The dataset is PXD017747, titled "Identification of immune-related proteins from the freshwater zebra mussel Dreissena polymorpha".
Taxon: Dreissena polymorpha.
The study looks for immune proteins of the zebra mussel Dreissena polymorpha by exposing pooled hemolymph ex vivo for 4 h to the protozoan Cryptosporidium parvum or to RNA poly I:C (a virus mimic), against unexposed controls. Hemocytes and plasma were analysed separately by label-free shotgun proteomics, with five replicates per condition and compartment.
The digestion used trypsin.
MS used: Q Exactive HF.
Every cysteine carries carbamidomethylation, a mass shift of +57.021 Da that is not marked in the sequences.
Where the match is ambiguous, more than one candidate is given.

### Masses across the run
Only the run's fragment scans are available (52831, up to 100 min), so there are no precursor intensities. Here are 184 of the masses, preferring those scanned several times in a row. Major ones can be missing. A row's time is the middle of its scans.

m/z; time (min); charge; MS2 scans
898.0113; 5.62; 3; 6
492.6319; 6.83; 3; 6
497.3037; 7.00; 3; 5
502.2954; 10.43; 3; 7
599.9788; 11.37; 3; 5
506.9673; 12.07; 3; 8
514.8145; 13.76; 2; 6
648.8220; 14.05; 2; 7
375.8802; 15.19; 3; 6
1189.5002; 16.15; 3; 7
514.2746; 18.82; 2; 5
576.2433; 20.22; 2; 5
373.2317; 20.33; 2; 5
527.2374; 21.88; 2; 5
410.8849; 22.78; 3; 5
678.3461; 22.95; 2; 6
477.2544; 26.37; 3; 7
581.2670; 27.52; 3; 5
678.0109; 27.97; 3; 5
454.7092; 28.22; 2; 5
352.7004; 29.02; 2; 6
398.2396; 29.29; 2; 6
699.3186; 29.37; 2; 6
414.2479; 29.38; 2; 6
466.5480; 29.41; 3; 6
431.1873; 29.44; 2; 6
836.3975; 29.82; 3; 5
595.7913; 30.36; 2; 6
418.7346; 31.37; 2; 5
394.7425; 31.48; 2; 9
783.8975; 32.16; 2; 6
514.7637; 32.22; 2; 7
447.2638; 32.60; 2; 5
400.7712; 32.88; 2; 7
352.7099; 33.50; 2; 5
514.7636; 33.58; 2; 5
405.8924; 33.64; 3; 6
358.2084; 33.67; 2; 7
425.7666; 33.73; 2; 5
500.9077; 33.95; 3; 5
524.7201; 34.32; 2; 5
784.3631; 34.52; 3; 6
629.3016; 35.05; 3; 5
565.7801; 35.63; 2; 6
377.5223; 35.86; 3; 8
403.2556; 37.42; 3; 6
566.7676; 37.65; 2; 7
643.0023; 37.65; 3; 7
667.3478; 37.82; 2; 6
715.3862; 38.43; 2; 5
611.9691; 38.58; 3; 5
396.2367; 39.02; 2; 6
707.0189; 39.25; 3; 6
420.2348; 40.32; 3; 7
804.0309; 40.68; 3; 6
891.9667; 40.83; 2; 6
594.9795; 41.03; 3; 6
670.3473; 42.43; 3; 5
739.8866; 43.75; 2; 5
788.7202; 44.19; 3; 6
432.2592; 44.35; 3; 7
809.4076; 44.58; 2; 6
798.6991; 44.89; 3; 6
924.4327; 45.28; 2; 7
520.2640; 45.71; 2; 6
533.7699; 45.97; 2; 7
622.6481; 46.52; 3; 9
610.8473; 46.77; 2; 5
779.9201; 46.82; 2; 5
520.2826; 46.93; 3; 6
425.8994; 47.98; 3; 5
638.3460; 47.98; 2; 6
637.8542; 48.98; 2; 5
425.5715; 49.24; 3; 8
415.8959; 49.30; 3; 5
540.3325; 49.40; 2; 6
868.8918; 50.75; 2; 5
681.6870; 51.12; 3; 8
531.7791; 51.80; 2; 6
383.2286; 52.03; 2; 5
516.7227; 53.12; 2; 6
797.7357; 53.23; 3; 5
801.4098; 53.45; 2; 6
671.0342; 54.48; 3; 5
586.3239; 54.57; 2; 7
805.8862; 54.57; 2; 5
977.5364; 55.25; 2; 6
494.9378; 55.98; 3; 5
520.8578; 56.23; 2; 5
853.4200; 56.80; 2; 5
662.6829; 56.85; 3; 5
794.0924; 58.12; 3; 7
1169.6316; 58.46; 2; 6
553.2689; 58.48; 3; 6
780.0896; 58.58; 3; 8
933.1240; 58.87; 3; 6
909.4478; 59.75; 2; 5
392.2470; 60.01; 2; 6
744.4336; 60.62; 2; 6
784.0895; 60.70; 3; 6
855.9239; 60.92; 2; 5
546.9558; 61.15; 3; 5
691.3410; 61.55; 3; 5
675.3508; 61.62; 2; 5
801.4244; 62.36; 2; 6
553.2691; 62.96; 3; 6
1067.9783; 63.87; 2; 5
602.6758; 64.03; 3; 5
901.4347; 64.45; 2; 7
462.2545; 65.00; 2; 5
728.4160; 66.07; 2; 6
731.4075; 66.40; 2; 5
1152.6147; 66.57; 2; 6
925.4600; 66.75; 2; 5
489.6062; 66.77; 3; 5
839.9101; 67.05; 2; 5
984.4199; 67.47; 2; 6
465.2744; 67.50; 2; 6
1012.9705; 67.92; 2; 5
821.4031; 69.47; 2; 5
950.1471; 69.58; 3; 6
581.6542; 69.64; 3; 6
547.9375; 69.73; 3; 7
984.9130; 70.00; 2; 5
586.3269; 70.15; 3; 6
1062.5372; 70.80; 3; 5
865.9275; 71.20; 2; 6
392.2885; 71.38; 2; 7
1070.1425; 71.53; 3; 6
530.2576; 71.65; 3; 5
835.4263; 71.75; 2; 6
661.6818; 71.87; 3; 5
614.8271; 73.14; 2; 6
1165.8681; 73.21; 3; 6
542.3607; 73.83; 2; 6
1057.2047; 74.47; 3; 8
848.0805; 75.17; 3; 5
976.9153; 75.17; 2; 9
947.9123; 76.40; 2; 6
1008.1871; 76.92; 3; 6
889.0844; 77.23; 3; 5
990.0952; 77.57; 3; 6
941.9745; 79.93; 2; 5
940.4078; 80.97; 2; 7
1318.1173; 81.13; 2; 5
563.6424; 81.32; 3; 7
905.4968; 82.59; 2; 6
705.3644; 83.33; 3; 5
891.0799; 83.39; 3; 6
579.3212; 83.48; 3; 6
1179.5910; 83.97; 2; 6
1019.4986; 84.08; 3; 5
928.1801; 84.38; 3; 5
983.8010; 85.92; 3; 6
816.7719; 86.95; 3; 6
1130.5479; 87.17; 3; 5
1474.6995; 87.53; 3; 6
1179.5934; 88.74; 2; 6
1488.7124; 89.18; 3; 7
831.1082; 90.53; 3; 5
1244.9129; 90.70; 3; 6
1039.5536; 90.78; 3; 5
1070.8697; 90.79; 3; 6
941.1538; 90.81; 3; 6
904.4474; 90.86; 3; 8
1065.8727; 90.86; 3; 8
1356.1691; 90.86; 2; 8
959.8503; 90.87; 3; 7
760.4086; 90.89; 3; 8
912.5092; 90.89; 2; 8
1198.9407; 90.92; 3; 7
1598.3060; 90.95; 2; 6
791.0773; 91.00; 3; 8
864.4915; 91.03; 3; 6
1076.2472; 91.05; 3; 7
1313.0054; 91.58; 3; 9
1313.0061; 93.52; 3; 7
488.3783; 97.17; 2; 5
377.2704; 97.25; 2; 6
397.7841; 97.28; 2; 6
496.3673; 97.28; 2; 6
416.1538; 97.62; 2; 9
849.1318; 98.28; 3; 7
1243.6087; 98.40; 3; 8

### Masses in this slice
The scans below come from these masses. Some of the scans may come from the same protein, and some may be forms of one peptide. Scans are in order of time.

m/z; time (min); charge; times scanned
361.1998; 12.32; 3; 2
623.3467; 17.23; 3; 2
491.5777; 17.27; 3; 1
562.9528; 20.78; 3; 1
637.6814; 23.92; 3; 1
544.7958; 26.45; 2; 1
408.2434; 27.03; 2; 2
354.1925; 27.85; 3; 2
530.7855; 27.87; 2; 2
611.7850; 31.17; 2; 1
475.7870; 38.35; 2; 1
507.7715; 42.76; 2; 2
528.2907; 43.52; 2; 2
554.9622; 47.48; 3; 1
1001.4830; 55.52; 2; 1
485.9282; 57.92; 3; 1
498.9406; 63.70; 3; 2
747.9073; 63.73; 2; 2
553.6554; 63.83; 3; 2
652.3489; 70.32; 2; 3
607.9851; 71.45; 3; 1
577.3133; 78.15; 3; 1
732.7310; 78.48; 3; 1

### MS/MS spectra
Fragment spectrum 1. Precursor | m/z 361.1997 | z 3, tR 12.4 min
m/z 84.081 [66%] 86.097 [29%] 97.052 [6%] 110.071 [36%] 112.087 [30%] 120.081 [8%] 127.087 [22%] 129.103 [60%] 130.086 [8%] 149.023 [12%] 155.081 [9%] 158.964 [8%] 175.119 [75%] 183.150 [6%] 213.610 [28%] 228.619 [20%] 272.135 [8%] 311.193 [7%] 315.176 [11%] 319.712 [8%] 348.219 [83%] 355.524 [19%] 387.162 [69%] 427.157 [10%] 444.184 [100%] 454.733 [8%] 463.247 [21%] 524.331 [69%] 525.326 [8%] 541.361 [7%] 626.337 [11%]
Peptide: RDDGPPIRR - 0.99
Source protein: Eukaryotic translation initiation factor 3 subunit A (DPMN_164992, A0A9D4EW33)
Peaks accounted for:
mz,ion
86.097,imm. L/I
112.087,imm. R-NH3
127.087,int(GP-CO)
155.081,int(GP)
175.119,y(1)
272.135,b(2)
311.193,y(5)-NH3++
319.712,y(5)++
348.219,y(6)++
355.524,precursor-NH3+++
387.162,b(3)
427.157,b(4)-NH3
444.184,b(4)
454.733,y(8)-NH3++
463.247,y(8)++
524.331,y(4)-NH3
541.361,y(4)

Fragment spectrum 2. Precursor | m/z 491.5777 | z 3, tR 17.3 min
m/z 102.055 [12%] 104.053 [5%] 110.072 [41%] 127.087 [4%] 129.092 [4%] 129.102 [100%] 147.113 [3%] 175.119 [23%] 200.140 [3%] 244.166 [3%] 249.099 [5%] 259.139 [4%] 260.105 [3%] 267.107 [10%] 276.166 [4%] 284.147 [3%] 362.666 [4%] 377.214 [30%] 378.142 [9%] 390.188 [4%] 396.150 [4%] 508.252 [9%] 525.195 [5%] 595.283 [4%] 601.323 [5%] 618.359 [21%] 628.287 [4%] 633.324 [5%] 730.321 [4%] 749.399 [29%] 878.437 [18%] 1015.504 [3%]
Peptide: AKEEHEMQITTR - 0.98
Source protein: Eukaryotic translation initiation factor 3 subunit A (DPMN_164992, A0A9D4EW33)
Peaks accounted for:
mz,ion
102.055,imm. E
104.053,imm. M
110.072,imm. H
175.119,y(1)
200.140,b(2)
249.099,int(EH-H2O)
259.139,y(2)-NH3
260.105,int(MQ)
267.107,int(EH)
276.166,y(2)
362.666,b(6)++
377.214,y(3)
378.142,int(EEH-H2O)
396.150,int(EEH)
508.252,y(8)++
525.195,int(EEHE)
595.283,b(5)
618.359,y(5)
628.287,y(10)-H2O++
749.399,y(6)
878.437,y(7)
1015.504,y(8)

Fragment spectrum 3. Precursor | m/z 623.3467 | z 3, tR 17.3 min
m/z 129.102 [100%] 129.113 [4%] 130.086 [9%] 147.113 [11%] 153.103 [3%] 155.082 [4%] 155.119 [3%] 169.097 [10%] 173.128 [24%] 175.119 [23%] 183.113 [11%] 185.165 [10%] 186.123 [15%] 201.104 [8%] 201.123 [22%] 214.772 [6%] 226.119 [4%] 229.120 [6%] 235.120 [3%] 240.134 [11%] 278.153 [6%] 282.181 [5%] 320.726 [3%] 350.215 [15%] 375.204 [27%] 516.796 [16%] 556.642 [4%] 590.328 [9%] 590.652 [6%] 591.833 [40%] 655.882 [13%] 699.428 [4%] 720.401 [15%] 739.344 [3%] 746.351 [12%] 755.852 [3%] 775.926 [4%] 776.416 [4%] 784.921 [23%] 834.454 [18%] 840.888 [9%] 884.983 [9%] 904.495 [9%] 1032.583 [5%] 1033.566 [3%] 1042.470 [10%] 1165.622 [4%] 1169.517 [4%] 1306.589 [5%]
Peptide: VTVEEKPKEEPVATRR - 0.99
Source protein: non-specific serine/threonine protein kinase (DPMN_004239, A0A9D4MPZ4)
Peaks accounted for:
mz,ion
129.113,imm. R
173.128,a(2)
175.119,y(1)
183.113,b(2)-H2O
201.123,b(2)
229.120,int(VE)
282.181,b(3)-H2O
350.215,y(6)++
556.642,y(14)+++
591.833,y(10)++
655.882,y(11)++
699.428,y(6)
720.401,y(12)++
775.926,y(13)-H2O++
776.416,y(13)-NH3++
784.921,y(13)++
834.454,y(14)++
884.983,y(15)++
1165.622,y(10)-NH3

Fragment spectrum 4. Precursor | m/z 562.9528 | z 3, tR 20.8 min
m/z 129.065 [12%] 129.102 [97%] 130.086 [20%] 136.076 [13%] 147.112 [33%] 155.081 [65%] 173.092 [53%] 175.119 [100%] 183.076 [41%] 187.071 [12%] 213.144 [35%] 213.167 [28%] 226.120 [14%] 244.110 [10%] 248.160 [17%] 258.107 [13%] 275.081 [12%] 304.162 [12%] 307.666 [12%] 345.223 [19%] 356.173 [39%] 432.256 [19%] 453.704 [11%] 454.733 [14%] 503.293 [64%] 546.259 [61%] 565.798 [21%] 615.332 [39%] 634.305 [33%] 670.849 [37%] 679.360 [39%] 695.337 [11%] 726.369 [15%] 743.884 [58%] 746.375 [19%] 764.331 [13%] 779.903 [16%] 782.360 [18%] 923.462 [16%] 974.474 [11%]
Peptide: EAEQVRLDNEAKER - 0.99
Source protein: Eukaryotic translation initiation factor 3 subunit A (DPMN_164992, A0A9D4EW33)
Peaks accounted for:
mz,ion
173.092,a(2)
175.119,y(1)
183.076,b(2)-H2O
258.107,int(EQ)
304.162,y(2)
307.666,y(5)-H2O++
432.256,y(3)
503.293,y(4)
565.798,y(9)++
615.332,y(10)++
670.849,y(11)-NH3++
679.360,y(11)++
695.337,b(6)-H2O
743.884,y(12)++
746.375,y(6)
923.462,b(8)-H2O

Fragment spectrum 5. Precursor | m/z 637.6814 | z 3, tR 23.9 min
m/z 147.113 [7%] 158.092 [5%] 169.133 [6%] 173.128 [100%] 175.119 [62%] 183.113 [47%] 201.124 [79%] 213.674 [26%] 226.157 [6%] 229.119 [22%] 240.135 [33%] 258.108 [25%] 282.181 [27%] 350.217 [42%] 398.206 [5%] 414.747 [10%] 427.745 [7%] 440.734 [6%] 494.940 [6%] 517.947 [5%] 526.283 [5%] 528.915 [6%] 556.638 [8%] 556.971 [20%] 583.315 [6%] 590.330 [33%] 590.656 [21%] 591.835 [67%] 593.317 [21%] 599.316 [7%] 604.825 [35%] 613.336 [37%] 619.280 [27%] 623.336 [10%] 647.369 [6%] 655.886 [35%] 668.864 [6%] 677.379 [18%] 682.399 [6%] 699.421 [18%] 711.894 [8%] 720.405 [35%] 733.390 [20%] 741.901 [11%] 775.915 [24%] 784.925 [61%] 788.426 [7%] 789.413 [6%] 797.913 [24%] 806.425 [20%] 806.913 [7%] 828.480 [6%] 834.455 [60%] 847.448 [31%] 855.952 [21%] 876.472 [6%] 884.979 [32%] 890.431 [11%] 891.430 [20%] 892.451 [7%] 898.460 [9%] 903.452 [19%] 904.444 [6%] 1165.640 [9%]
Against scan 3, the neutral mass is about 43.00 Da heavier. Shared peaks include that scan's b(2), y(1), y(6), y(6)++ and y(10)++. Moved by the same mass, divided by the ion's charge: scan 3's y(11)++ to 677.379, y(12)++ to 741.901, y(13)++ to 806.425, y(14)++ to 855.952.
Peptide: VTVEEK(carb)PKEEPVATRR - 0.55; alternatively VTVEEKPK(carb)EEPVATRR - 0.30
The site of the modification is ambiguous.
Source protein: non-specific serine/threonine protein kinase (DPMN_004239, A0A9D4MPZ4)
Fragments explained for the leading candidate:
mz,ion
158.092,y(1)-NH3
173.128,a(2)
175.119,y(1)
183.113,b(2)-H2O
201.124,b(2)
226.157,int(PK)
229.119,int(VE)
282.181,b(3)-H2O
350.217,y(6)++
398.206,int(EK(carb)P)
583.315,y(10)-NH3++
591.835,y(10)++
668.864,y(11)-NH3++
677.379,y(11)++
682.399,y(6)-NH3
699.421,y(6)
733.390,y(12)-NH3++
741.901,y(12)++
797.913,y(13)-NH3++
806.425,y(13)++
828.480,y(7)
847.448,y(14)-NH3++
855.952,y(14)++
1165.640,y(10)-NH3

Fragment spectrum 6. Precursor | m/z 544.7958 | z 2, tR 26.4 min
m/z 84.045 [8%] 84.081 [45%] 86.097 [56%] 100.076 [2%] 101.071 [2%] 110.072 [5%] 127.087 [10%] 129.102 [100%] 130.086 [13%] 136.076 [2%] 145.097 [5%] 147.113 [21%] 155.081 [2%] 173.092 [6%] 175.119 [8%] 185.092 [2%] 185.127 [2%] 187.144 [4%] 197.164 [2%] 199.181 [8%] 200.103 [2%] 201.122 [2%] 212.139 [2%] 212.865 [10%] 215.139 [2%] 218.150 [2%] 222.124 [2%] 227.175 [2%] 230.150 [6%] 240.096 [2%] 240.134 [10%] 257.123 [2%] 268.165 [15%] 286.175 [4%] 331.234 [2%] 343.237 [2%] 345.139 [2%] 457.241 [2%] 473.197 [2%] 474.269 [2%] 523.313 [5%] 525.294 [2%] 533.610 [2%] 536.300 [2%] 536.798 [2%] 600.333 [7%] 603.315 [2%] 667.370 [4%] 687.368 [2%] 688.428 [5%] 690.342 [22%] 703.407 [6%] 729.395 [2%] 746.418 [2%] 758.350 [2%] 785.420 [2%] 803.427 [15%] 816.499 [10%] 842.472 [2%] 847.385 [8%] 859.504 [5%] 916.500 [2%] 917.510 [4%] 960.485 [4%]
Peptide: ATIISEQQAK - 0.90
Peaks accounted for:
mz,ion
84.045,imm. E-H2O
84.081,imm. K-NH3
86.097,imm. L/I
101.071,imm. Q
129.102,y(1)-H2O
130.086,y(1)-NH3
145.097,a(2)
147.113,y(1)
155.081,b(2)-H2O
173.092,b(2)
201.122,y(2)-NH3
218.150,y(2)
268.165,b(3)-H2O
286.175,b(3)
345.139,int(SEQ)
457.241,y(4)-NH3
473.197,int(SEQQ)
474.269,y(4)
603.315,y(5)
690.342,y(6)
785.420,y(7)-H2O
803.427,y(7)
916.500,y(8)
Likely interfering peptide: KLCSPGDALK, charge 2, m/z 544.79; its peaks: y(3) 331.234, y(6) 600.333, y(7) 687.368, b(7) 758.350, y(9) 960.485

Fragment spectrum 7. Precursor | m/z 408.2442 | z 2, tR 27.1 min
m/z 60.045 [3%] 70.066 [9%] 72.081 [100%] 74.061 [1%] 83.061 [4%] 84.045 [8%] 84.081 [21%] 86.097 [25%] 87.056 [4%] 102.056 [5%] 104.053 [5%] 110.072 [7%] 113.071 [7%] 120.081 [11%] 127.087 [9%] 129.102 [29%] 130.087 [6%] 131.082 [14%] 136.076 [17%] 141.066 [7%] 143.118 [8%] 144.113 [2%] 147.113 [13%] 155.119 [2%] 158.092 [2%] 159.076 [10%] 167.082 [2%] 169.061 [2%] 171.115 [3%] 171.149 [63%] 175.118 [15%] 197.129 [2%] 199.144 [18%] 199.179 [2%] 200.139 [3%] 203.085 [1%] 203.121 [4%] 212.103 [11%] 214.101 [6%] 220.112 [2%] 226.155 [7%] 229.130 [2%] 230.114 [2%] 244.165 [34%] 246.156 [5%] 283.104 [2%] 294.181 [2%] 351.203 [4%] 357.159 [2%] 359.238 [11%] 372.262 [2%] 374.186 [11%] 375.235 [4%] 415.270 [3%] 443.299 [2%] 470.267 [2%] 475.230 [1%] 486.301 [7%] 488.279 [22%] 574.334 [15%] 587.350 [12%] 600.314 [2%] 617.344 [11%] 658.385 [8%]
Peptide: VVMAK(carb)PK - 0.85
Source protein: non-specific serine/threonine protein kinase (DPMN_004239, A0A9D4MPZ4)
Peaks accounted for:
mz,ion
70.066,imm. P
72.081,imm. V
84.081,imm. K-NH3
104.053,imm. M
129.102,y(1)-H2O
130.087,y(1)-NH3
147.113,y(1)
171.149,a(2)
199.144,b(2)
203.085,int(MA)
226.155,y(2)-H2O
244.165,y(2)
374.186,int(MAK(carb))
415.270,y(3)
486.301,y(4)
600.314,y(5)-NH3
617.344,y(5)

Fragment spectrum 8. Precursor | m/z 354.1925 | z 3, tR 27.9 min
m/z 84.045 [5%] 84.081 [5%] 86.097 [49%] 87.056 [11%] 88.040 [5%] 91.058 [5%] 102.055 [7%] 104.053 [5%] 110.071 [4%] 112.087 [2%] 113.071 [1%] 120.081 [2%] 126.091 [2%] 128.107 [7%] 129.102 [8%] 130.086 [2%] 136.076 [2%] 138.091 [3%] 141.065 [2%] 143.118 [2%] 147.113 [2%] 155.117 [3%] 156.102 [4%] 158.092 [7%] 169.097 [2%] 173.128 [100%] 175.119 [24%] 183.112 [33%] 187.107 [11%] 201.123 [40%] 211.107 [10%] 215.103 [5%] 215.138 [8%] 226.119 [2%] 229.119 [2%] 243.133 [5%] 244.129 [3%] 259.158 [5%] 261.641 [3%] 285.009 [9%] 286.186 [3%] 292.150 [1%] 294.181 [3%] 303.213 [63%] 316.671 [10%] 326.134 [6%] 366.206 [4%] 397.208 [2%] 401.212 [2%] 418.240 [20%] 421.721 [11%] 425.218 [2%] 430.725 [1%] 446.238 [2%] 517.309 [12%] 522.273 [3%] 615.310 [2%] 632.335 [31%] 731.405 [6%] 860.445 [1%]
Peptide: SLEVDVDKR - 0.99
Source protein: non-specific serine/threonine protein kinase (DPMN_004239, A0A9D4MPZ4)
Peaks accounted for:
mz,ion
84.045,imm. E-H2O
84.081,imm. K-NH3
86.097,imm. L/I
88.040,imm. D
102.055,imm. E
112.087,imm. R-NH3
158.092,y(1)-NH3
173.128,a(2)
175.119,y(1)
183.112,b(2)-H2O
187.107,int(VD-CO)
201.123,b(2)
211.107,int(EV-H2O)
215.103,int(VD)
215.138,int(LE-CO)
229.119,int(EV)
243.133,int(LE)
244.129,int(DK)
259.158,y(4)++
286.186,y(2)-NH3
303.213,y(2)
316.671,y(5)++
366.206,y(6)++
401.212,y(3)-NH3
418.240,y(3)
421.721,y(7)-H2O++
430.725,y(7)++
517.309,y(4)
615.310,y(5)-NH3
632.335,y(5)
731.405,y(6)
860.445,y(7)

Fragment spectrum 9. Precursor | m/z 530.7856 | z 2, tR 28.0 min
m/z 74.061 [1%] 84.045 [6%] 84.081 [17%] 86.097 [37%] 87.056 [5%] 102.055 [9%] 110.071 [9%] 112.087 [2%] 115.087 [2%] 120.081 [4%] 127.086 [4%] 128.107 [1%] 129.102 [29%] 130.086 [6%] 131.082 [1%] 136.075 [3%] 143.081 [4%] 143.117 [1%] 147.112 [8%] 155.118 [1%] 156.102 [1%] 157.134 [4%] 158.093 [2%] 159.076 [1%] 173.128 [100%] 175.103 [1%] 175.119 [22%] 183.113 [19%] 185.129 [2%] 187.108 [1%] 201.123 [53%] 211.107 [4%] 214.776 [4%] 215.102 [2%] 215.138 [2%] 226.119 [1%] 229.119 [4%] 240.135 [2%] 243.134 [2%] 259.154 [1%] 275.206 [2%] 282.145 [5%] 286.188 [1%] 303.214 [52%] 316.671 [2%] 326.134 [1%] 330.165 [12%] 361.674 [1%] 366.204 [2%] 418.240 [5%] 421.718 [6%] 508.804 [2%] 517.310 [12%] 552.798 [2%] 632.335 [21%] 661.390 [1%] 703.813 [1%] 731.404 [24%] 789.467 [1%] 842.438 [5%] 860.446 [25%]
The same neutral mass as scan 8, at another charge and at about the same time. Shared peaks include that scan's y(2), y(3), y(4), y(5), y(5)++, y(6), y(6)++ and y(7).
Peptide: SLEVDVDKR - 0.99
Source protein: non-specific serine/threonine protein kinase (DPMN_004239, A0A9D4MPZ4)
Peaks accounted for:
mz,ion
84.045,imm. E-H2O
84.081,imm. K-NH3
86.097,imm. L/I
102.055,imm. E
112.087,imm. R-NH3
158.093,y(1)-NH3
173.128,a(2)
175.119,y(1)
183.113,b(2)-H2O
187.108,int(VD-CO)
201.123,b(2)
211.107,int(EV-H2O)
215.102,int(VD)
215.138,int(LE-CO)
229.119,int(EV)
243.134,int(LE)
286.188,y(2)-NH3
303.214,y(2)
316.671,y(5)++
330.165,b(3)
366.204,y(6)++
418.240,y(3)
421.718,y(7)-H2O++
517.310,y(4)
632.335,y(5)
731.404,y(6)
842.438,y(7)-H2O
860.446,y(7)

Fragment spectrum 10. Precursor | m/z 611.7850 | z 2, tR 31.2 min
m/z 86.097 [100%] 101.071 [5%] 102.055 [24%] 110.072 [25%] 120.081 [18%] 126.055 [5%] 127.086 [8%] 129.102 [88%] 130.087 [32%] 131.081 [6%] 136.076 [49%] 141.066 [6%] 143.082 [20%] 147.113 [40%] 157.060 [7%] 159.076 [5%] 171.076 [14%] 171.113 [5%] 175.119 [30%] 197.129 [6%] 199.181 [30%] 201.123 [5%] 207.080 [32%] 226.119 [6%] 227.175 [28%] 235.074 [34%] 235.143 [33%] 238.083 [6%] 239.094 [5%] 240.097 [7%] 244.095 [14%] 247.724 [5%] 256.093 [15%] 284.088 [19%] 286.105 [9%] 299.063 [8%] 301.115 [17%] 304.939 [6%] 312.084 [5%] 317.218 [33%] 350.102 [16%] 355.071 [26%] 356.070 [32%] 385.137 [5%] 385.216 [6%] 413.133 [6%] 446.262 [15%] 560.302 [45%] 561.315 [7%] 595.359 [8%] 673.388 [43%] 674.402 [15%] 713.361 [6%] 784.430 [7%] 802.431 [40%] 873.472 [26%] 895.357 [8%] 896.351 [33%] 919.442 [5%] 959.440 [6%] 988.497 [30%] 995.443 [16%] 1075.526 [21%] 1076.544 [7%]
Peptide: M(ox)SDAEINEGLK - 0.99
Source protein: non-specific serine/threonine protein kinase (DPMN_004239, A0A9D4MPZ4)
Peaks accounted for:
mz,ion
86.097,imm. L/I
102.055,imm. E
129.102,y(1)-H2O
130.087,y(1)-NH3
147.113,y(1)
171.076,b(2)-CH4SO
171.113,int(GL)
207.080,a(2)
235.074,b(2)
244.095,int(NE)
286.105,b(3)-CH4SO
301.115,int(NEG)
317.218,y(3)
350.102,b(3)
446.262,y(4)
560.302,y(5)
673.388,y(6)
802.431,y(7)
873.472,y(8)
988.497,y(9)
1075.526,y(10)

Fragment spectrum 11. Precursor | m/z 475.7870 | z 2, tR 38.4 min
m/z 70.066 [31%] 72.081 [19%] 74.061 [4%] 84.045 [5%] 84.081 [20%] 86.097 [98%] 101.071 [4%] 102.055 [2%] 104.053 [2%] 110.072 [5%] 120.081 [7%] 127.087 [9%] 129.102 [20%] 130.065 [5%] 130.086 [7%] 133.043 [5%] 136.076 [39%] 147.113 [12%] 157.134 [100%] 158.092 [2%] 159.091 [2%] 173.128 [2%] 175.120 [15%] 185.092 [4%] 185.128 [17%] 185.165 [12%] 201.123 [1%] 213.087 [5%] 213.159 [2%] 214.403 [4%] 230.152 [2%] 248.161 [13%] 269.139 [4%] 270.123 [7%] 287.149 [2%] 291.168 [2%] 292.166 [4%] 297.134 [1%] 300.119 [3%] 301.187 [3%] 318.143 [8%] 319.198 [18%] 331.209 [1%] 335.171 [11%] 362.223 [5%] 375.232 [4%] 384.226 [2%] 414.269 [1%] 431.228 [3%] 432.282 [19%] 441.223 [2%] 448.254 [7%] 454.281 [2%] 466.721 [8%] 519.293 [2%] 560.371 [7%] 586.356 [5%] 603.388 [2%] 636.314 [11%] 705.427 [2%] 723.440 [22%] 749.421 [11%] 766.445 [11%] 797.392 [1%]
Peptide: AIYK(carb)IATK - 0.85; alternatively (carb)-AIYKIATK - 0.05
The site of the modification is ambiguous.
Source protein: non-specific serine/threonine protein kinase (DPMN_004239, A0A9D4MPZ4)
Fragments explained for the leading candidate:
mz,ion
74.061,imm. T
84.081,imm. K-NH3
86.097,imm. L/I
129.102,y(1)-H2O
130.086,y(1)-NH3
136.076,imm. Y
147.113,y(1)
157.134,a(2)
185.128,b(2)
230.152,y(2)-H2O
248.161,y(2)
301.187,y(3)-H2O
319.198,y(3)
335.171,int(YK(carb))
414.269,y(4)-H2O
432.282,y(4)
448.254,int(IYK(carb))
519.293,b(4)
586.356,y(5)-NH3
603.388,y(5)
749.421,y(6)-NH3
766.445,y(6)

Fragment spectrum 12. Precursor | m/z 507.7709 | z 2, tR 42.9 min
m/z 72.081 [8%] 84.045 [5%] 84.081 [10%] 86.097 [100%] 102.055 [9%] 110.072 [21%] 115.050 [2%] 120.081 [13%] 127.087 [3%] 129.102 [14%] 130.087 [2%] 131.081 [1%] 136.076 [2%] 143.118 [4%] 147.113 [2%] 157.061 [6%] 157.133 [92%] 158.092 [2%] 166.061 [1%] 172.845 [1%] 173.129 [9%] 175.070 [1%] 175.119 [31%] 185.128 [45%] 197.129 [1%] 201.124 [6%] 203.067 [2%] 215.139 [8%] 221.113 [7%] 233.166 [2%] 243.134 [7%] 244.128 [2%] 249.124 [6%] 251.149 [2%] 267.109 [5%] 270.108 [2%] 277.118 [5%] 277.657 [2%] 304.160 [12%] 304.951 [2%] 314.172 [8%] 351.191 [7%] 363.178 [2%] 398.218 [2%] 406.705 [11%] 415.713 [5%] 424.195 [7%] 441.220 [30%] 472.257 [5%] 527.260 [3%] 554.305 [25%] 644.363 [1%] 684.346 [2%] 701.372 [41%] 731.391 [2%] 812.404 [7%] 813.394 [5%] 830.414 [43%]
Peptide: ALEFLHER - 0.99
Source protein: non-specific serine/threonine protein kinase (DPMN_004239, A0A9D4MPZ4)
Peaks accounted for:
mz,ion
84.045,imm. E-H2O
86.097,imm. L/I
102.055,imm. E
110.072,imm. H
120.081,imm. F
157.133,a(2)
158.092,y(1)-NH3
175.119,y(1)
185.128,b(2)
215.139,int(LE-CO)
243.134,int(LE)
249.124,int(EF-CO)
251.149,int(LH)
267.109,int(HE)
277.118,int(EF)
277.657,y(4)++
304.160,y(2)
314.172,b(3)
351.191,y(5)++
398.218,int(FLH)
406.705,y(6)-H2O++
415.713,y(6)++
424.195,y(3)-NH3
441.220,y(3)
472.257,y(7)++
527.260,int(EFLH)
554.305,y(4)
684.346,y(5)-NH3
701.372,y(5)
812.404,y(6)-H2O
813.394,y(6)-NH3
830.414,y(6)

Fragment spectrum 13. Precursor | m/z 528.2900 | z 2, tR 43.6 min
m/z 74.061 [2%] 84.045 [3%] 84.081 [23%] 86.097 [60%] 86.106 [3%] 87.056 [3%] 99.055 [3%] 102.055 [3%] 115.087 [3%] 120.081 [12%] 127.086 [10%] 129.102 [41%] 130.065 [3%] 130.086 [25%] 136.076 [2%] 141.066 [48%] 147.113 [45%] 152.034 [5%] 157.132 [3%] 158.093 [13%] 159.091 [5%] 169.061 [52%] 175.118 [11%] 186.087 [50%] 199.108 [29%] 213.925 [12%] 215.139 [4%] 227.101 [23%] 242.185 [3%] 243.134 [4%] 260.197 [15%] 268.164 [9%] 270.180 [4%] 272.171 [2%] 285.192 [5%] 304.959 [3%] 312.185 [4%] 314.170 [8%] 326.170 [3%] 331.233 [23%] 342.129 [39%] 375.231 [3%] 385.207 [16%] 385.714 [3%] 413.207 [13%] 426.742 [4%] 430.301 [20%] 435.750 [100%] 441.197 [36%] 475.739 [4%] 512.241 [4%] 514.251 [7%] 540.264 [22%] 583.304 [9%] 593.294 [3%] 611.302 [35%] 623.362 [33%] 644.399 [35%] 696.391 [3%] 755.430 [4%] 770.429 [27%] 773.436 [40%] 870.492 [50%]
Peptide: ANPEDVVAIK - 0.99
Source protein: non-specific serine/threonine protein kinase (DPMN_004239, A0A9D4MPZ4)
Peaks accounted for:
mz,ion
84.045,imm. E-H2O
84.081,imm. K-NH3
86.097,imm. L/I
87.056,imm. N
102.055,imm. E
129.102,y(1)-H2O
130.086,y(1)-NH3
147.113,y(1)
158.093,a(2)
169.061,b(2)-NH3
186.087,b(2)
199.108,int(PE-CO)
227.101,int(PE)
242.185,y(2)-H2O
260.197,y(2)
270.180,int(VVA)
314.170,int(DVV)
331.233,y(3)
342.129,int(PED)
385.207,int(DVVA)
426.742,y(8)-H2O++
430.301,y(4)
435.750,y(8)++
441.197,int(PEDV)
540.264,int(PEDVV)
611.302,int(PEDVVA)
644.399,y(6)
755.430,y(7)-H2O
773.436,y(7)
870.492,y(8)

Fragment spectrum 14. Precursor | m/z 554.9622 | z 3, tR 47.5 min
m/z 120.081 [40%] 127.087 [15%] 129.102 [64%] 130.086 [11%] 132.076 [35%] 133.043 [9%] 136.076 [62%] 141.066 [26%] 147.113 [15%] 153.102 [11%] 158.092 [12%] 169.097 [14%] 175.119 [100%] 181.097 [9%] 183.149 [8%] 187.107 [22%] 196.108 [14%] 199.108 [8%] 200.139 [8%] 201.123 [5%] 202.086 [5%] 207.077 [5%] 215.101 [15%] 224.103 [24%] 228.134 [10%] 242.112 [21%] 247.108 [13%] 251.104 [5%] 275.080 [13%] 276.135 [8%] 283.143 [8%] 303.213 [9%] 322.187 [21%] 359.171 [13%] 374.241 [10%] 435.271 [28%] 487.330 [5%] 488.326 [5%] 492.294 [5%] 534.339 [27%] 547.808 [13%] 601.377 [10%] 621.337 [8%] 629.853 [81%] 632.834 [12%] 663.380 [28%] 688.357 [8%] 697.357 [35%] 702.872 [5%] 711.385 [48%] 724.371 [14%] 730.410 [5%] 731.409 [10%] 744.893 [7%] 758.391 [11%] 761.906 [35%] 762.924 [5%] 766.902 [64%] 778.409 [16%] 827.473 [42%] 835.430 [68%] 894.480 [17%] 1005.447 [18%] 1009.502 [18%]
Peptide: (carb)-PTYFQRPENALKR - 0.85
Source protein: Eukaryotic translation initiation factor 3 subunit A (DPMN_164992, A0A9D4EW33)
Peaks accounted for:
mz,ion
120.081,imm. F
136.076,imm. Y
141.066,b(1)
158.092,y(1)-NH3
175.119,y(1)
200.139,y(3)-NH3++
224.103,b(2)-H2O
242.112,b(2)
276.135,int(FQ)
303.213,y(2)
487.330,y(4)
492.294,y(8)++
547.808,y(9)-NH3++
601.377,y(5)
621.337,y(10)-NH3++
629.853,y(10)++
702.872,y(11)-NH3++
711.385,y(11)++
761.906,y(12)++
827.473,y(7)

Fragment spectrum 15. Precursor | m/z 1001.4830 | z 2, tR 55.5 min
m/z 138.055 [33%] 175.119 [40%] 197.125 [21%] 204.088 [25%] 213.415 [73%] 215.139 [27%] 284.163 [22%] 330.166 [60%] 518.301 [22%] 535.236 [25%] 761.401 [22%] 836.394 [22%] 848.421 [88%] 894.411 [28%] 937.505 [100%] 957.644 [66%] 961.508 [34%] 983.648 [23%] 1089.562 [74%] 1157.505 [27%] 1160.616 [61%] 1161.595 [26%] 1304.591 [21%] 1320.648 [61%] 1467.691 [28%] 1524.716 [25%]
Peptide: LTDFGFCAQLSNEQSKR at M+1 - 0.99
Source protein: non-specific serine/threonine protein kinase (DPMN_004239, A0A9D4MPZ4)
Peaks accounted for:
mz,ion
175.119,y(1)
197.125,b(2)-H2O
215.139,b(2)
330.166,b(3)
518.301,y(4)
761.401,y(6)
836.394,y(14)++
848.421,y(7)
961.508,y(8)
1089.562,y(9)
1160.616,y(10)
1320.648,y(11)
1467.691,y(12)
1524.716,y(13)

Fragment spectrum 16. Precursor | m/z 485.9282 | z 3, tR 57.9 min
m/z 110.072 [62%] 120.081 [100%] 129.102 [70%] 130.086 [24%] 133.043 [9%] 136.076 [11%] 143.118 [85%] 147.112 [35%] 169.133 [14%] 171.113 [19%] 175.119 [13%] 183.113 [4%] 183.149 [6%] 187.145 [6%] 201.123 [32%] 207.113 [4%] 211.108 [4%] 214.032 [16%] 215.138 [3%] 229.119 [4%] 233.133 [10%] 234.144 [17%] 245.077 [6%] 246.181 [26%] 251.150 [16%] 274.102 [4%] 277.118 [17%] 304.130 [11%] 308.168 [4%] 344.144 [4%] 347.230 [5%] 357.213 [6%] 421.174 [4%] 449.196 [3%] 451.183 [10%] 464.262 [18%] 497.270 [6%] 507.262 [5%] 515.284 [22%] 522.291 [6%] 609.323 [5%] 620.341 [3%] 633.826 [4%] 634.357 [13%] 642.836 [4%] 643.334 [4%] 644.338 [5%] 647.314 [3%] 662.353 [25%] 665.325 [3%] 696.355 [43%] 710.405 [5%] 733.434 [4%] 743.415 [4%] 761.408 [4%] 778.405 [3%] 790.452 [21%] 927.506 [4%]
Peptide: AVEDIHGLICLSK at M+1 - 0.99
Source protein: Eukaryotic translation initiation factor 3 subunit A (DPMN_164992, A0A9D4EW33)
Peaks accounted for:
mz,ion
110.072,imm. H
129.102,y(1)-H2O
130.086,y(1)-NH3
133.043,imm. C(cam)
143.118,a(2)
147.112,y(1)
171.113,b(2)
234.144,y(2)
344.144,int(VED)
347.230,y(3)
464.262,y(8)++
507.262,y(4)
620.341,y(5)
633.826,y(11)-H2O++
642.836,y(11)++
643.334,y(11)++ isotope
647.314,b(6)-H2O
665.325,b(6)
733.434,y(6)
790.452,y(7)
927.506,y(8)

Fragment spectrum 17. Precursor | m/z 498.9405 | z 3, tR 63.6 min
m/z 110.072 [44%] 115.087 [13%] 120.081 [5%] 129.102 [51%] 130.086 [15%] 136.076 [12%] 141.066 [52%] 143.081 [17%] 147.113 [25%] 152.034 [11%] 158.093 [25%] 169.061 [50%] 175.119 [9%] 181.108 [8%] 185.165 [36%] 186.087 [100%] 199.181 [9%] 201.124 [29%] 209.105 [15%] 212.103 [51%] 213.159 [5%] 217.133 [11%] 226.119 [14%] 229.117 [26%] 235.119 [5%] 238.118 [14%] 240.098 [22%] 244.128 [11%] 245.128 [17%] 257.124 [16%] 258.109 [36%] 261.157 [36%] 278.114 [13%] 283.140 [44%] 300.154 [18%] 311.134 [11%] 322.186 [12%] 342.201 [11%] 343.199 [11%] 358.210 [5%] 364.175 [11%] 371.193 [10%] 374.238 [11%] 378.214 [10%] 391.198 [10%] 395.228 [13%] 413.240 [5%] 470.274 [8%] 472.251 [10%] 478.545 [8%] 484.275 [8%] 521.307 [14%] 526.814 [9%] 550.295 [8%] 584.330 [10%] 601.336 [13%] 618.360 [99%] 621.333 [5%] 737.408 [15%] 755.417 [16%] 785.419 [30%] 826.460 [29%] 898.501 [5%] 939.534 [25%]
Peptide: ANAADLLAHPFLNK - 0.99
Source protein: non-specific serine/threonine protein kinase (DPMN_004239, A0A9D4MPZ4)
Peaks accounted for:
mz,ion
110.072,imm. H
115.087,int(AA-CO)
120.081,imm. F
129.102,y(1)-H2O
130.086,y(1)-NH3
143.081,int(AA)
147.113,y(1)
158.093,a(2)
169.061,b(2)-NH3
181.108,int(AH-CO)
186.087,b(2)
201.124,int(DL-CO)
209.105,int(AH)
217.133,int(PF-CO)
229.117,int(DL)
235.119,int(HP)
240.098,b(3)-NH3
244.128,y(2)-NH3
245.128,int(PF)
257.124,b(3)
258.109,int(AAD)
261.157,y(2)
300.154,int(ADL)
311.134,b(4)-NH3
322.186,int(LAH)
342.201,int(DLL)
358.210,int(PFL)
371.193,int(AADL)
374.238,y(3)
378.214,y(6)++
413.240,int(ADLL)
470.274,y(8)++
521.307,y(4)
526.814,y(9)++
584.330,y(10)++
601.336,y(5)-NH3
618.360,y(5)
755.417,y(6)
826.460,y(7)
939.534,y(8)

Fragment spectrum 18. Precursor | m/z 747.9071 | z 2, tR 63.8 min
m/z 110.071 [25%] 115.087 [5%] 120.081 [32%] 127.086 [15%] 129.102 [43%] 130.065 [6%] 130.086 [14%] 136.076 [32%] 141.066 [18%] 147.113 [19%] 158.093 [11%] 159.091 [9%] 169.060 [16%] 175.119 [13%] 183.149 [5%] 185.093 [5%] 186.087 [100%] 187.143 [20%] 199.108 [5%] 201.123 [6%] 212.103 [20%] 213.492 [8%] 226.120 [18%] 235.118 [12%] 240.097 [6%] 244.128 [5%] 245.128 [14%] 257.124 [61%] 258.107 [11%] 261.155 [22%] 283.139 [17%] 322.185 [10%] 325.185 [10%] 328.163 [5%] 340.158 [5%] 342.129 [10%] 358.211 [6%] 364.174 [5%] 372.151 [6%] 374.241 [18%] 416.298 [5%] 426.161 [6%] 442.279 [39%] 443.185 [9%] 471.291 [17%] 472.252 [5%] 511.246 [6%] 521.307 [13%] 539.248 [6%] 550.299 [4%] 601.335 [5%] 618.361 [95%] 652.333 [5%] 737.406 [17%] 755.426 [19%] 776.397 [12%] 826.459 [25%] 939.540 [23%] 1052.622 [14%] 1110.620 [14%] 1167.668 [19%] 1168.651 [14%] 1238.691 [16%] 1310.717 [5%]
Same neutral mass as scan 17, in a different charge state and at about the same time. Recurring here: that scan's y(1), y(2), y(3), y(4), y(5), y(6), y(7) and y(8).
Peptide: ANAADLLAHPFLNK - 0.99
Source protein: non-specific serine/threonine protein kinase (DPMN_004239, A0A9D4MPZ4)
Peaks accounted for:
mz,ion
110.071,imm. H
120.081,imm. F
129.102,y(1)-H2O
130.086,y(1)-NH3
147.113,y(1)
158.093,a(2)
169.060,b(2)-NH3
186.087,b(2)
235.118,int(HP)
240.097,b(3)-NH3
244.128,y(2)-NH3
245.128,int(PF)
257.124,b(3)
258.107,int(AAD)
261.155,y(2)
322.185,int(LAH)
328.163,b(4)
358.211,int(PFL)
372.151,int(NAAD)
374.241,y(3)
426.161,b(5)-NH3
443.185,b(5)
472.252,int(PFLN)
521.307,y(4)
539.248,b(6)-NH3
601.335,y(5)-NH3
618.361,y(5)
652.333,b(7)-NH3
755.426,y(6)
826.459,y(7)
939.540,y(8)
1052.622,y(9)
1167.668,y(10)
1238.691,y(11)

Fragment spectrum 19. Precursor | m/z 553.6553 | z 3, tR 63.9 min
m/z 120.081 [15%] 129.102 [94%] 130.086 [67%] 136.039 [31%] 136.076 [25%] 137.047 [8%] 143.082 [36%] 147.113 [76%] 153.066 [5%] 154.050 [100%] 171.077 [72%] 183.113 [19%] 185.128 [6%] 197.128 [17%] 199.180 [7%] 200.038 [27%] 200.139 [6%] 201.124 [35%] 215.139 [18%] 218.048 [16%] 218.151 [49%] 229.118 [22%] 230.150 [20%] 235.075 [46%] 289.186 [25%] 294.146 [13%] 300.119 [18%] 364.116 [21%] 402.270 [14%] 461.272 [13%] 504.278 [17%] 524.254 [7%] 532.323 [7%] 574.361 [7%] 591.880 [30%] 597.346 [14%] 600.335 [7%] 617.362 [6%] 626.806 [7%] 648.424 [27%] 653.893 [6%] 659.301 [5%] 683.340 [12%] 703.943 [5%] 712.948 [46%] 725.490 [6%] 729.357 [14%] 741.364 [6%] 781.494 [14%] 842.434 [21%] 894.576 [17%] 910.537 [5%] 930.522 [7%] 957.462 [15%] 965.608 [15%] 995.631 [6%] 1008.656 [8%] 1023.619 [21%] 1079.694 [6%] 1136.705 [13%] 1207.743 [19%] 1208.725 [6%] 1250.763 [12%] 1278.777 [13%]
Peptide: SM(ox)ELSTLRPLILAAK - 0.99
Source protein: non-specific serine/threonine protein kinase (DPMN_004239, A0A9D4MPZ4)
Peaks accounted for:
mz,ion
129.102,y(1)-H2O
130.086,y(1)-NH3
147.113,y(1)
171.077,b(2)-CH4SO
200.139,y(2)-H2O
201.124,y(2)-NH3
218.151,y(2)
235.075,b(2)
289.186,y(3)
300.119,b(3)-CH4SO
364.116,b(3)
402.270,y(4)
532.323,precursor-CH4SO+++
591.880,y(11)++
648.424,y(12)++
703.943,y(13)-H2O++
712.948,y(13)++
725.490,y(7)

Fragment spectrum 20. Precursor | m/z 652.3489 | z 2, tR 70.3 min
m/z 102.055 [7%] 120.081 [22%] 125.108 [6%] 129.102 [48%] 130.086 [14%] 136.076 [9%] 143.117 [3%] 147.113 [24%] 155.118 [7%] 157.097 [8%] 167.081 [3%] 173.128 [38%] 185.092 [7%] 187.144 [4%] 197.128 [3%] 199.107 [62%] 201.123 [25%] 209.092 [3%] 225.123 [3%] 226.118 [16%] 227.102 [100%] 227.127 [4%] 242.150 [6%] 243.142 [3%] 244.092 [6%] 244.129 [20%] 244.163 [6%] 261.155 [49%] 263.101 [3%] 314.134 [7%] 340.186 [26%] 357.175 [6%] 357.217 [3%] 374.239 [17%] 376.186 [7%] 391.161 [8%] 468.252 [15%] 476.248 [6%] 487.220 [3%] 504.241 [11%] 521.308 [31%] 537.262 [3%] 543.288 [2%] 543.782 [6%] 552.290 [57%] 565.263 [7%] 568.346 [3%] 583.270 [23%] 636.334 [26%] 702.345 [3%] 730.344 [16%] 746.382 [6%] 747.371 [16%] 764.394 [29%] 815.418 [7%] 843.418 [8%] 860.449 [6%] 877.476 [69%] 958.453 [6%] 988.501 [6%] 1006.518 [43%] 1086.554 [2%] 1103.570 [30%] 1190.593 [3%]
Peptide: LSPELQDFLNK - 0.99
Source protein: non-specific serine/threonine protein kinase (DPMN_004239, A0A9D4MPZ4)
Peaks accounted for:
mz,ion
102.055,imm. E
120.081,imm. F
129.102,y(1)-H2O
130.086,y(1)-NH3
147.113,y(1)
157.097,int(SP-CO)
167.081,int(SP-H2O)
173.128,a(2)
185.092,int(SP)
199.107,int(PE-CO)
201.123,b(2)
209.092,int(PE-H2O)
227.102,int(PE)
242.150,int(LQ)
244.092,int(QD)
244.129,y(2)-NH3
261.155,y(2)
263.101,int(DF)
314.134,int(SPE)
340.186,int(PEL)
357.175,int(LQD)
357.217,y(3)-NH3
374.239,y(3)
376.186,int(DFL)
391.161,int(QDF)
504.241,int(LQDF)
521.308,y(4)
543.288,y(9)-H2O++
543.782,y(9)-NH3++
552.290,y(9)++
583.270,int(PELQD)
636.334,y(5)
730.344,int(PELQDF)
746.382,y(6)-H2O
747.371,y(6)-NH3
764.394,y(6)
860.449,y(7)-NH3
877.476,y(7)
988.501,y(8)-H2O
1006.518,y(8)
1086.554,y(9)-NH3
1103.570,y(9)
1190.593,y(10)

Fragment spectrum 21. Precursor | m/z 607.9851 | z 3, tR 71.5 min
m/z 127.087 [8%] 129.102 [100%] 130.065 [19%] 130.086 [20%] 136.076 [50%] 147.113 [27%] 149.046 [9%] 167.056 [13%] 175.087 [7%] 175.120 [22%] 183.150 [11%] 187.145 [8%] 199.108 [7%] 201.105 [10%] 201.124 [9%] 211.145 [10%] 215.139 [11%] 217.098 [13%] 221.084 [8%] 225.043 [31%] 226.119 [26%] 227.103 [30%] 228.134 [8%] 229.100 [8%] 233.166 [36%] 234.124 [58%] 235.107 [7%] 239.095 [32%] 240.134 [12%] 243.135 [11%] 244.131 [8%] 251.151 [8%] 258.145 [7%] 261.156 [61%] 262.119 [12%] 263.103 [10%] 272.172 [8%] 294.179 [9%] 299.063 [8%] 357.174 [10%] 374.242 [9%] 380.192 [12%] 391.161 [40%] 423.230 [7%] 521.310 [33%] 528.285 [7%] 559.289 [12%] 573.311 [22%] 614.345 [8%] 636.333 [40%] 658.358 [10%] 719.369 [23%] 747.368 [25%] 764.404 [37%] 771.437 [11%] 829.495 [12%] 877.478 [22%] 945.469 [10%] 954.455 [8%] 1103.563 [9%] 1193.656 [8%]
Against scan 20, the neutral mass is about 518.25 Da heavier. The peaks in common include scan 20's y(1), y(2), y(3), y(4), y(5), y(6), y(7) and y(9). Shifted by that mass: that scan's b(2) to 719.369 (b(6) here).
Peptide: NFEKLSPELQDFLNK - 0.99
Source protein: non-specific serine/threonine protein kinase (DPMN_004239, A0A9D4MPZ4)
Peaks accounted for:
mz,ion
129.102,y(1)-H2O
130.086,y(1)-NH3
147.113,y(1)
234.124,a(2)
244.131,y(2)-NH3
261.156,y(2)
262.119,b(2)
357.174,int(LQD)
374.242,y(3)
391.161,b(3)
521.310,y(4)
636.333,y(5)
719.369,b(6)
747.368,y(6)-NH3
764.404,y(6)
877.478,y(7)
945.469,b(8)
1103.563,y(9)

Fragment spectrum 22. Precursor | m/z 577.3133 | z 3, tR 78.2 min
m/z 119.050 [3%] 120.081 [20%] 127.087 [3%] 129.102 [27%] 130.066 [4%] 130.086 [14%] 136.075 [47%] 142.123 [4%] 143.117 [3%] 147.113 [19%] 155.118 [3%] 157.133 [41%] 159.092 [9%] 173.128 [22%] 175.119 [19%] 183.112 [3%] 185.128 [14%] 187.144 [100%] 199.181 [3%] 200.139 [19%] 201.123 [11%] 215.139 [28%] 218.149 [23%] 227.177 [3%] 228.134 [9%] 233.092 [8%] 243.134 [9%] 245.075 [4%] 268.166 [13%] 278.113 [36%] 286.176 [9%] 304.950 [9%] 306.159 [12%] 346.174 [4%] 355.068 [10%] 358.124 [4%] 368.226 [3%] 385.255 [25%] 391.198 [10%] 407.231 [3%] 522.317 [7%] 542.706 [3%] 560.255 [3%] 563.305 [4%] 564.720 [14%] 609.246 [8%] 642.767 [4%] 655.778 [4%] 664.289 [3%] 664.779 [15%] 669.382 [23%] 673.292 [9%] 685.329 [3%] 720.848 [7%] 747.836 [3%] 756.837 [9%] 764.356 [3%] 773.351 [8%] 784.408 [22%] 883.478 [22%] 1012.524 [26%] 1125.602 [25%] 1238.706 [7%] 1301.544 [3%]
Peptide: TLYNILEVDFHPLR - 0.99
Source protein: Eukaryotic translation initiation factor 3 subunit A (DPMN_164992, A0A9D4EW33)
Peaks accounted for:
mz,ion
120.081,imm. F
136.075,imm. Y
175.119,y(1)
187.144,a(2)
199.181,int(IL-CO)
200.139,int(NI-CO)
215.139,b(2)
227.177,int(IL)
228.134,int(NI)
243.134,int(LE)
278.113,int(YN)
368.226,y(3)-NH3
385.255,y(3)
391.198,int(LYN)
522.317,y(4)
563.305,y(9)++
669.382,y(5)
784.408,y(6)
883.478,y(7)
1012.524,y(8)
1125.602,y(9)

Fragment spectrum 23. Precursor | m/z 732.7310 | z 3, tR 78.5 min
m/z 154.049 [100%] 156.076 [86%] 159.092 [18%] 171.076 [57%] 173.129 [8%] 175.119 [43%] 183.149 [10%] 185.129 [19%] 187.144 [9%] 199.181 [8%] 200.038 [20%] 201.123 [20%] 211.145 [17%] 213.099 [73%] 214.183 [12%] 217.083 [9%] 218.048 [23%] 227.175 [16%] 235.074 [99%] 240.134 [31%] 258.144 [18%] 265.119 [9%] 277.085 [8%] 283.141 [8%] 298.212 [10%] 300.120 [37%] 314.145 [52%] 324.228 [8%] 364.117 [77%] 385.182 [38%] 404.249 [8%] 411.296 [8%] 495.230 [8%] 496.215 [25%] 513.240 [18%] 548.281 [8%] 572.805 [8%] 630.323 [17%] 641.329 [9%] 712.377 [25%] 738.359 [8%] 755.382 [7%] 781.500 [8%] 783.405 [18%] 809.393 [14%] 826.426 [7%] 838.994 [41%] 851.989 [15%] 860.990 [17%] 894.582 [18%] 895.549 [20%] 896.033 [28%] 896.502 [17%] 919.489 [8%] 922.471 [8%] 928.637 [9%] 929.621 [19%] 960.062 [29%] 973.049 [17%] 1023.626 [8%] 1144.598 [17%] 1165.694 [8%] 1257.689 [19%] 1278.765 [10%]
Compared with scan 19, this peptide measures about 537.23 Da heavier. Recurring here: that scan's b(2) and b(3). Moved by the same mass: that scan's y(2) to 755.382 (y(7) here), y(3) to 826.426 (y(8) here).
Peptide: SM(ox)ELSTLRPLILAAK(carb)QATGH - 0.65
Source protein: non-specific serine/threonine protein kinase (DPMN_004239, A0A9D4MPZ4), if the peptide is right
Peaks accounted for:
mz,ion
156.076,y(1)
171.076,b(2)-CH4SO
173.129,int(LS-CO)
183.149,int(PL-CO)
185.129,int(LA)
199.181,int(LI-CO)
201.123,int(LS)
211.145,int(PL)
213.099,y(2)
227.175,int(LI)
235.074,b(2)
277.085,int(M(ox)E)
298.212,int(ILA)
300.120,b(3)-CH4SO
314.145,y(3)
324.228,int(PLI)
364.117,b(3)
385.182,y(4)
411.296,int(LILA)
495.230,y(5)-H2O
496.215,y(5)-NH3
513.240,y(5)
572.805,b(10)++
738.359,y(7)-NH3
755.382,y(7)
809.393,y(8)-NH3
826.426,y(8)
851.989,y(16)-NH3++
922.471,y(9)-NH3
973.049,y(18)-NH3++
1144.598,b(10)
1257.689,b(11)

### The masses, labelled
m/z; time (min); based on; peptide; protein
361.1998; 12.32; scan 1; RDDGPPIRR; Eukaryotic translation initiation factor 3 subunit A (A0A9D4EW33)
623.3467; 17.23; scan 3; VTVEEKPKEEPVATRR; non-specific serine/threonine protein kinase (A0A9D4MPZ4)
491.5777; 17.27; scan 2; AKEEHEMQITTR; Eukaryotic translation initiation factor 3 subunit A (A0A9D4EW33)
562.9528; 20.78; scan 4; EAEQVRLDNEAKER; Eukaryotic translation initiation factor 3 subunit A (A0A9D4EW33)
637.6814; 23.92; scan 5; VTVEEK(carb)PKEEPVATRR (site uncertain); non-specific serine/threonine protein kinase (A0A9D4MPZ4)
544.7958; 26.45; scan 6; ATIISEQQAK; -
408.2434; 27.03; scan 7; VVMAK(carb)PK; non-specific serine/threonine protein kinase (A0A9D4MPZ4)
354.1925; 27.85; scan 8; SLEVDVDKR; non-specific serine/threonine protein kinase (A0A9D4MPZ4)
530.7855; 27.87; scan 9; SLEVDVDKR; non-specific serine/threonine protein kinase (A0A9D4MPZ4)
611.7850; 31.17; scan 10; M(ox)SDAEINEGLK; non-specific serine/threonine protein kinase (A0A9D4MPZ4)
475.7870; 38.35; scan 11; AIYK(carb)IATK (site uncertain); non-specific serine/threonine protein kinase (A0A9D4MPZ4)
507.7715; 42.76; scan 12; ALEFLHER; non-specific serine/threonine protein kinase (A0A9D4MPZ4)
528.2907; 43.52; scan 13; ANPEDVVAIK; non-specific serine/threonine protein kinase (A0A9D4MPZ4)
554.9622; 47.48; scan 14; (carb)-PTYFQRPENALKR; Eukaryotic translation initiation factor 3 subunit A (A0A9D4EW33)
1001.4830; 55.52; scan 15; LTDFGFCAQLSNEQSKR at M+1; non-specific serine/threonine protein kinase (A0A9D4MPZ4)
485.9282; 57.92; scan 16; AVEDIHGLICLSK at M+1; Eukaryotic translation initiation factor 3 subunit A (A0A9D4EW33)
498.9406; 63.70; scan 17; ANAADLLAHPFLNK; non-specific serine/threonine protein kinase (A0A9D4MPZ4)
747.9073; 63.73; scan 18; ANAADLLAHPFLNK; non-specific serine/threonine protein kinase (A0A9D4MPZ4)
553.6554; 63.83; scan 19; SM(ox)ELSTLRPLILAAK; non-specific serine/threonine protein kinase (A0A9D4MPZ4)
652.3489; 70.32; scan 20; LSPELQDFLNK; non-specific serine/threonine protein kinase (A0A9D4MPZ4)
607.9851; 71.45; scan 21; NFEKLSPELQDFLNK; non-specific serine/threonine protein kinase (A0A9D4MPZ4)
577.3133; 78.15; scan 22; TLYNILEVDFHPLR; Eukaryotic translation initiation factor 3 subunit A (A0A9D4EW33)
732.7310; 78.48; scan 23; SM(ox)ELSTLRPLILAAK(carb)QATGH (uncertain); non-specific serine/threonine protein kinase (A0A9D4MPZ4), if the peptide is right

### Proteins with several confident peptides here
- Scans 1, 2, 4, 14, 16 and 22: 6 peptides of Eukaryotic translation initiation factor 3 subunit A (DPMN_164992, A0A9D4EW33). These scans cover residues 2-14, 252-264, 389-402, 609-622, 739-750 and 1133-1141 of its 1299 residues.
- Scans 3, 5, 7, 8, 9, 10, 11, 12, 13, 15, 17, 18, 19, 20 and 21: 12 peptides of non-specific serine/threonine protein kinase (DPMN_004239, A0A9D4MPZ4). These scans cover residues 166-181, 188-198, 224-240, 319-326, 348-364, 415-422 and 429-481 of its 486 residues. Scan 23 may belong here too.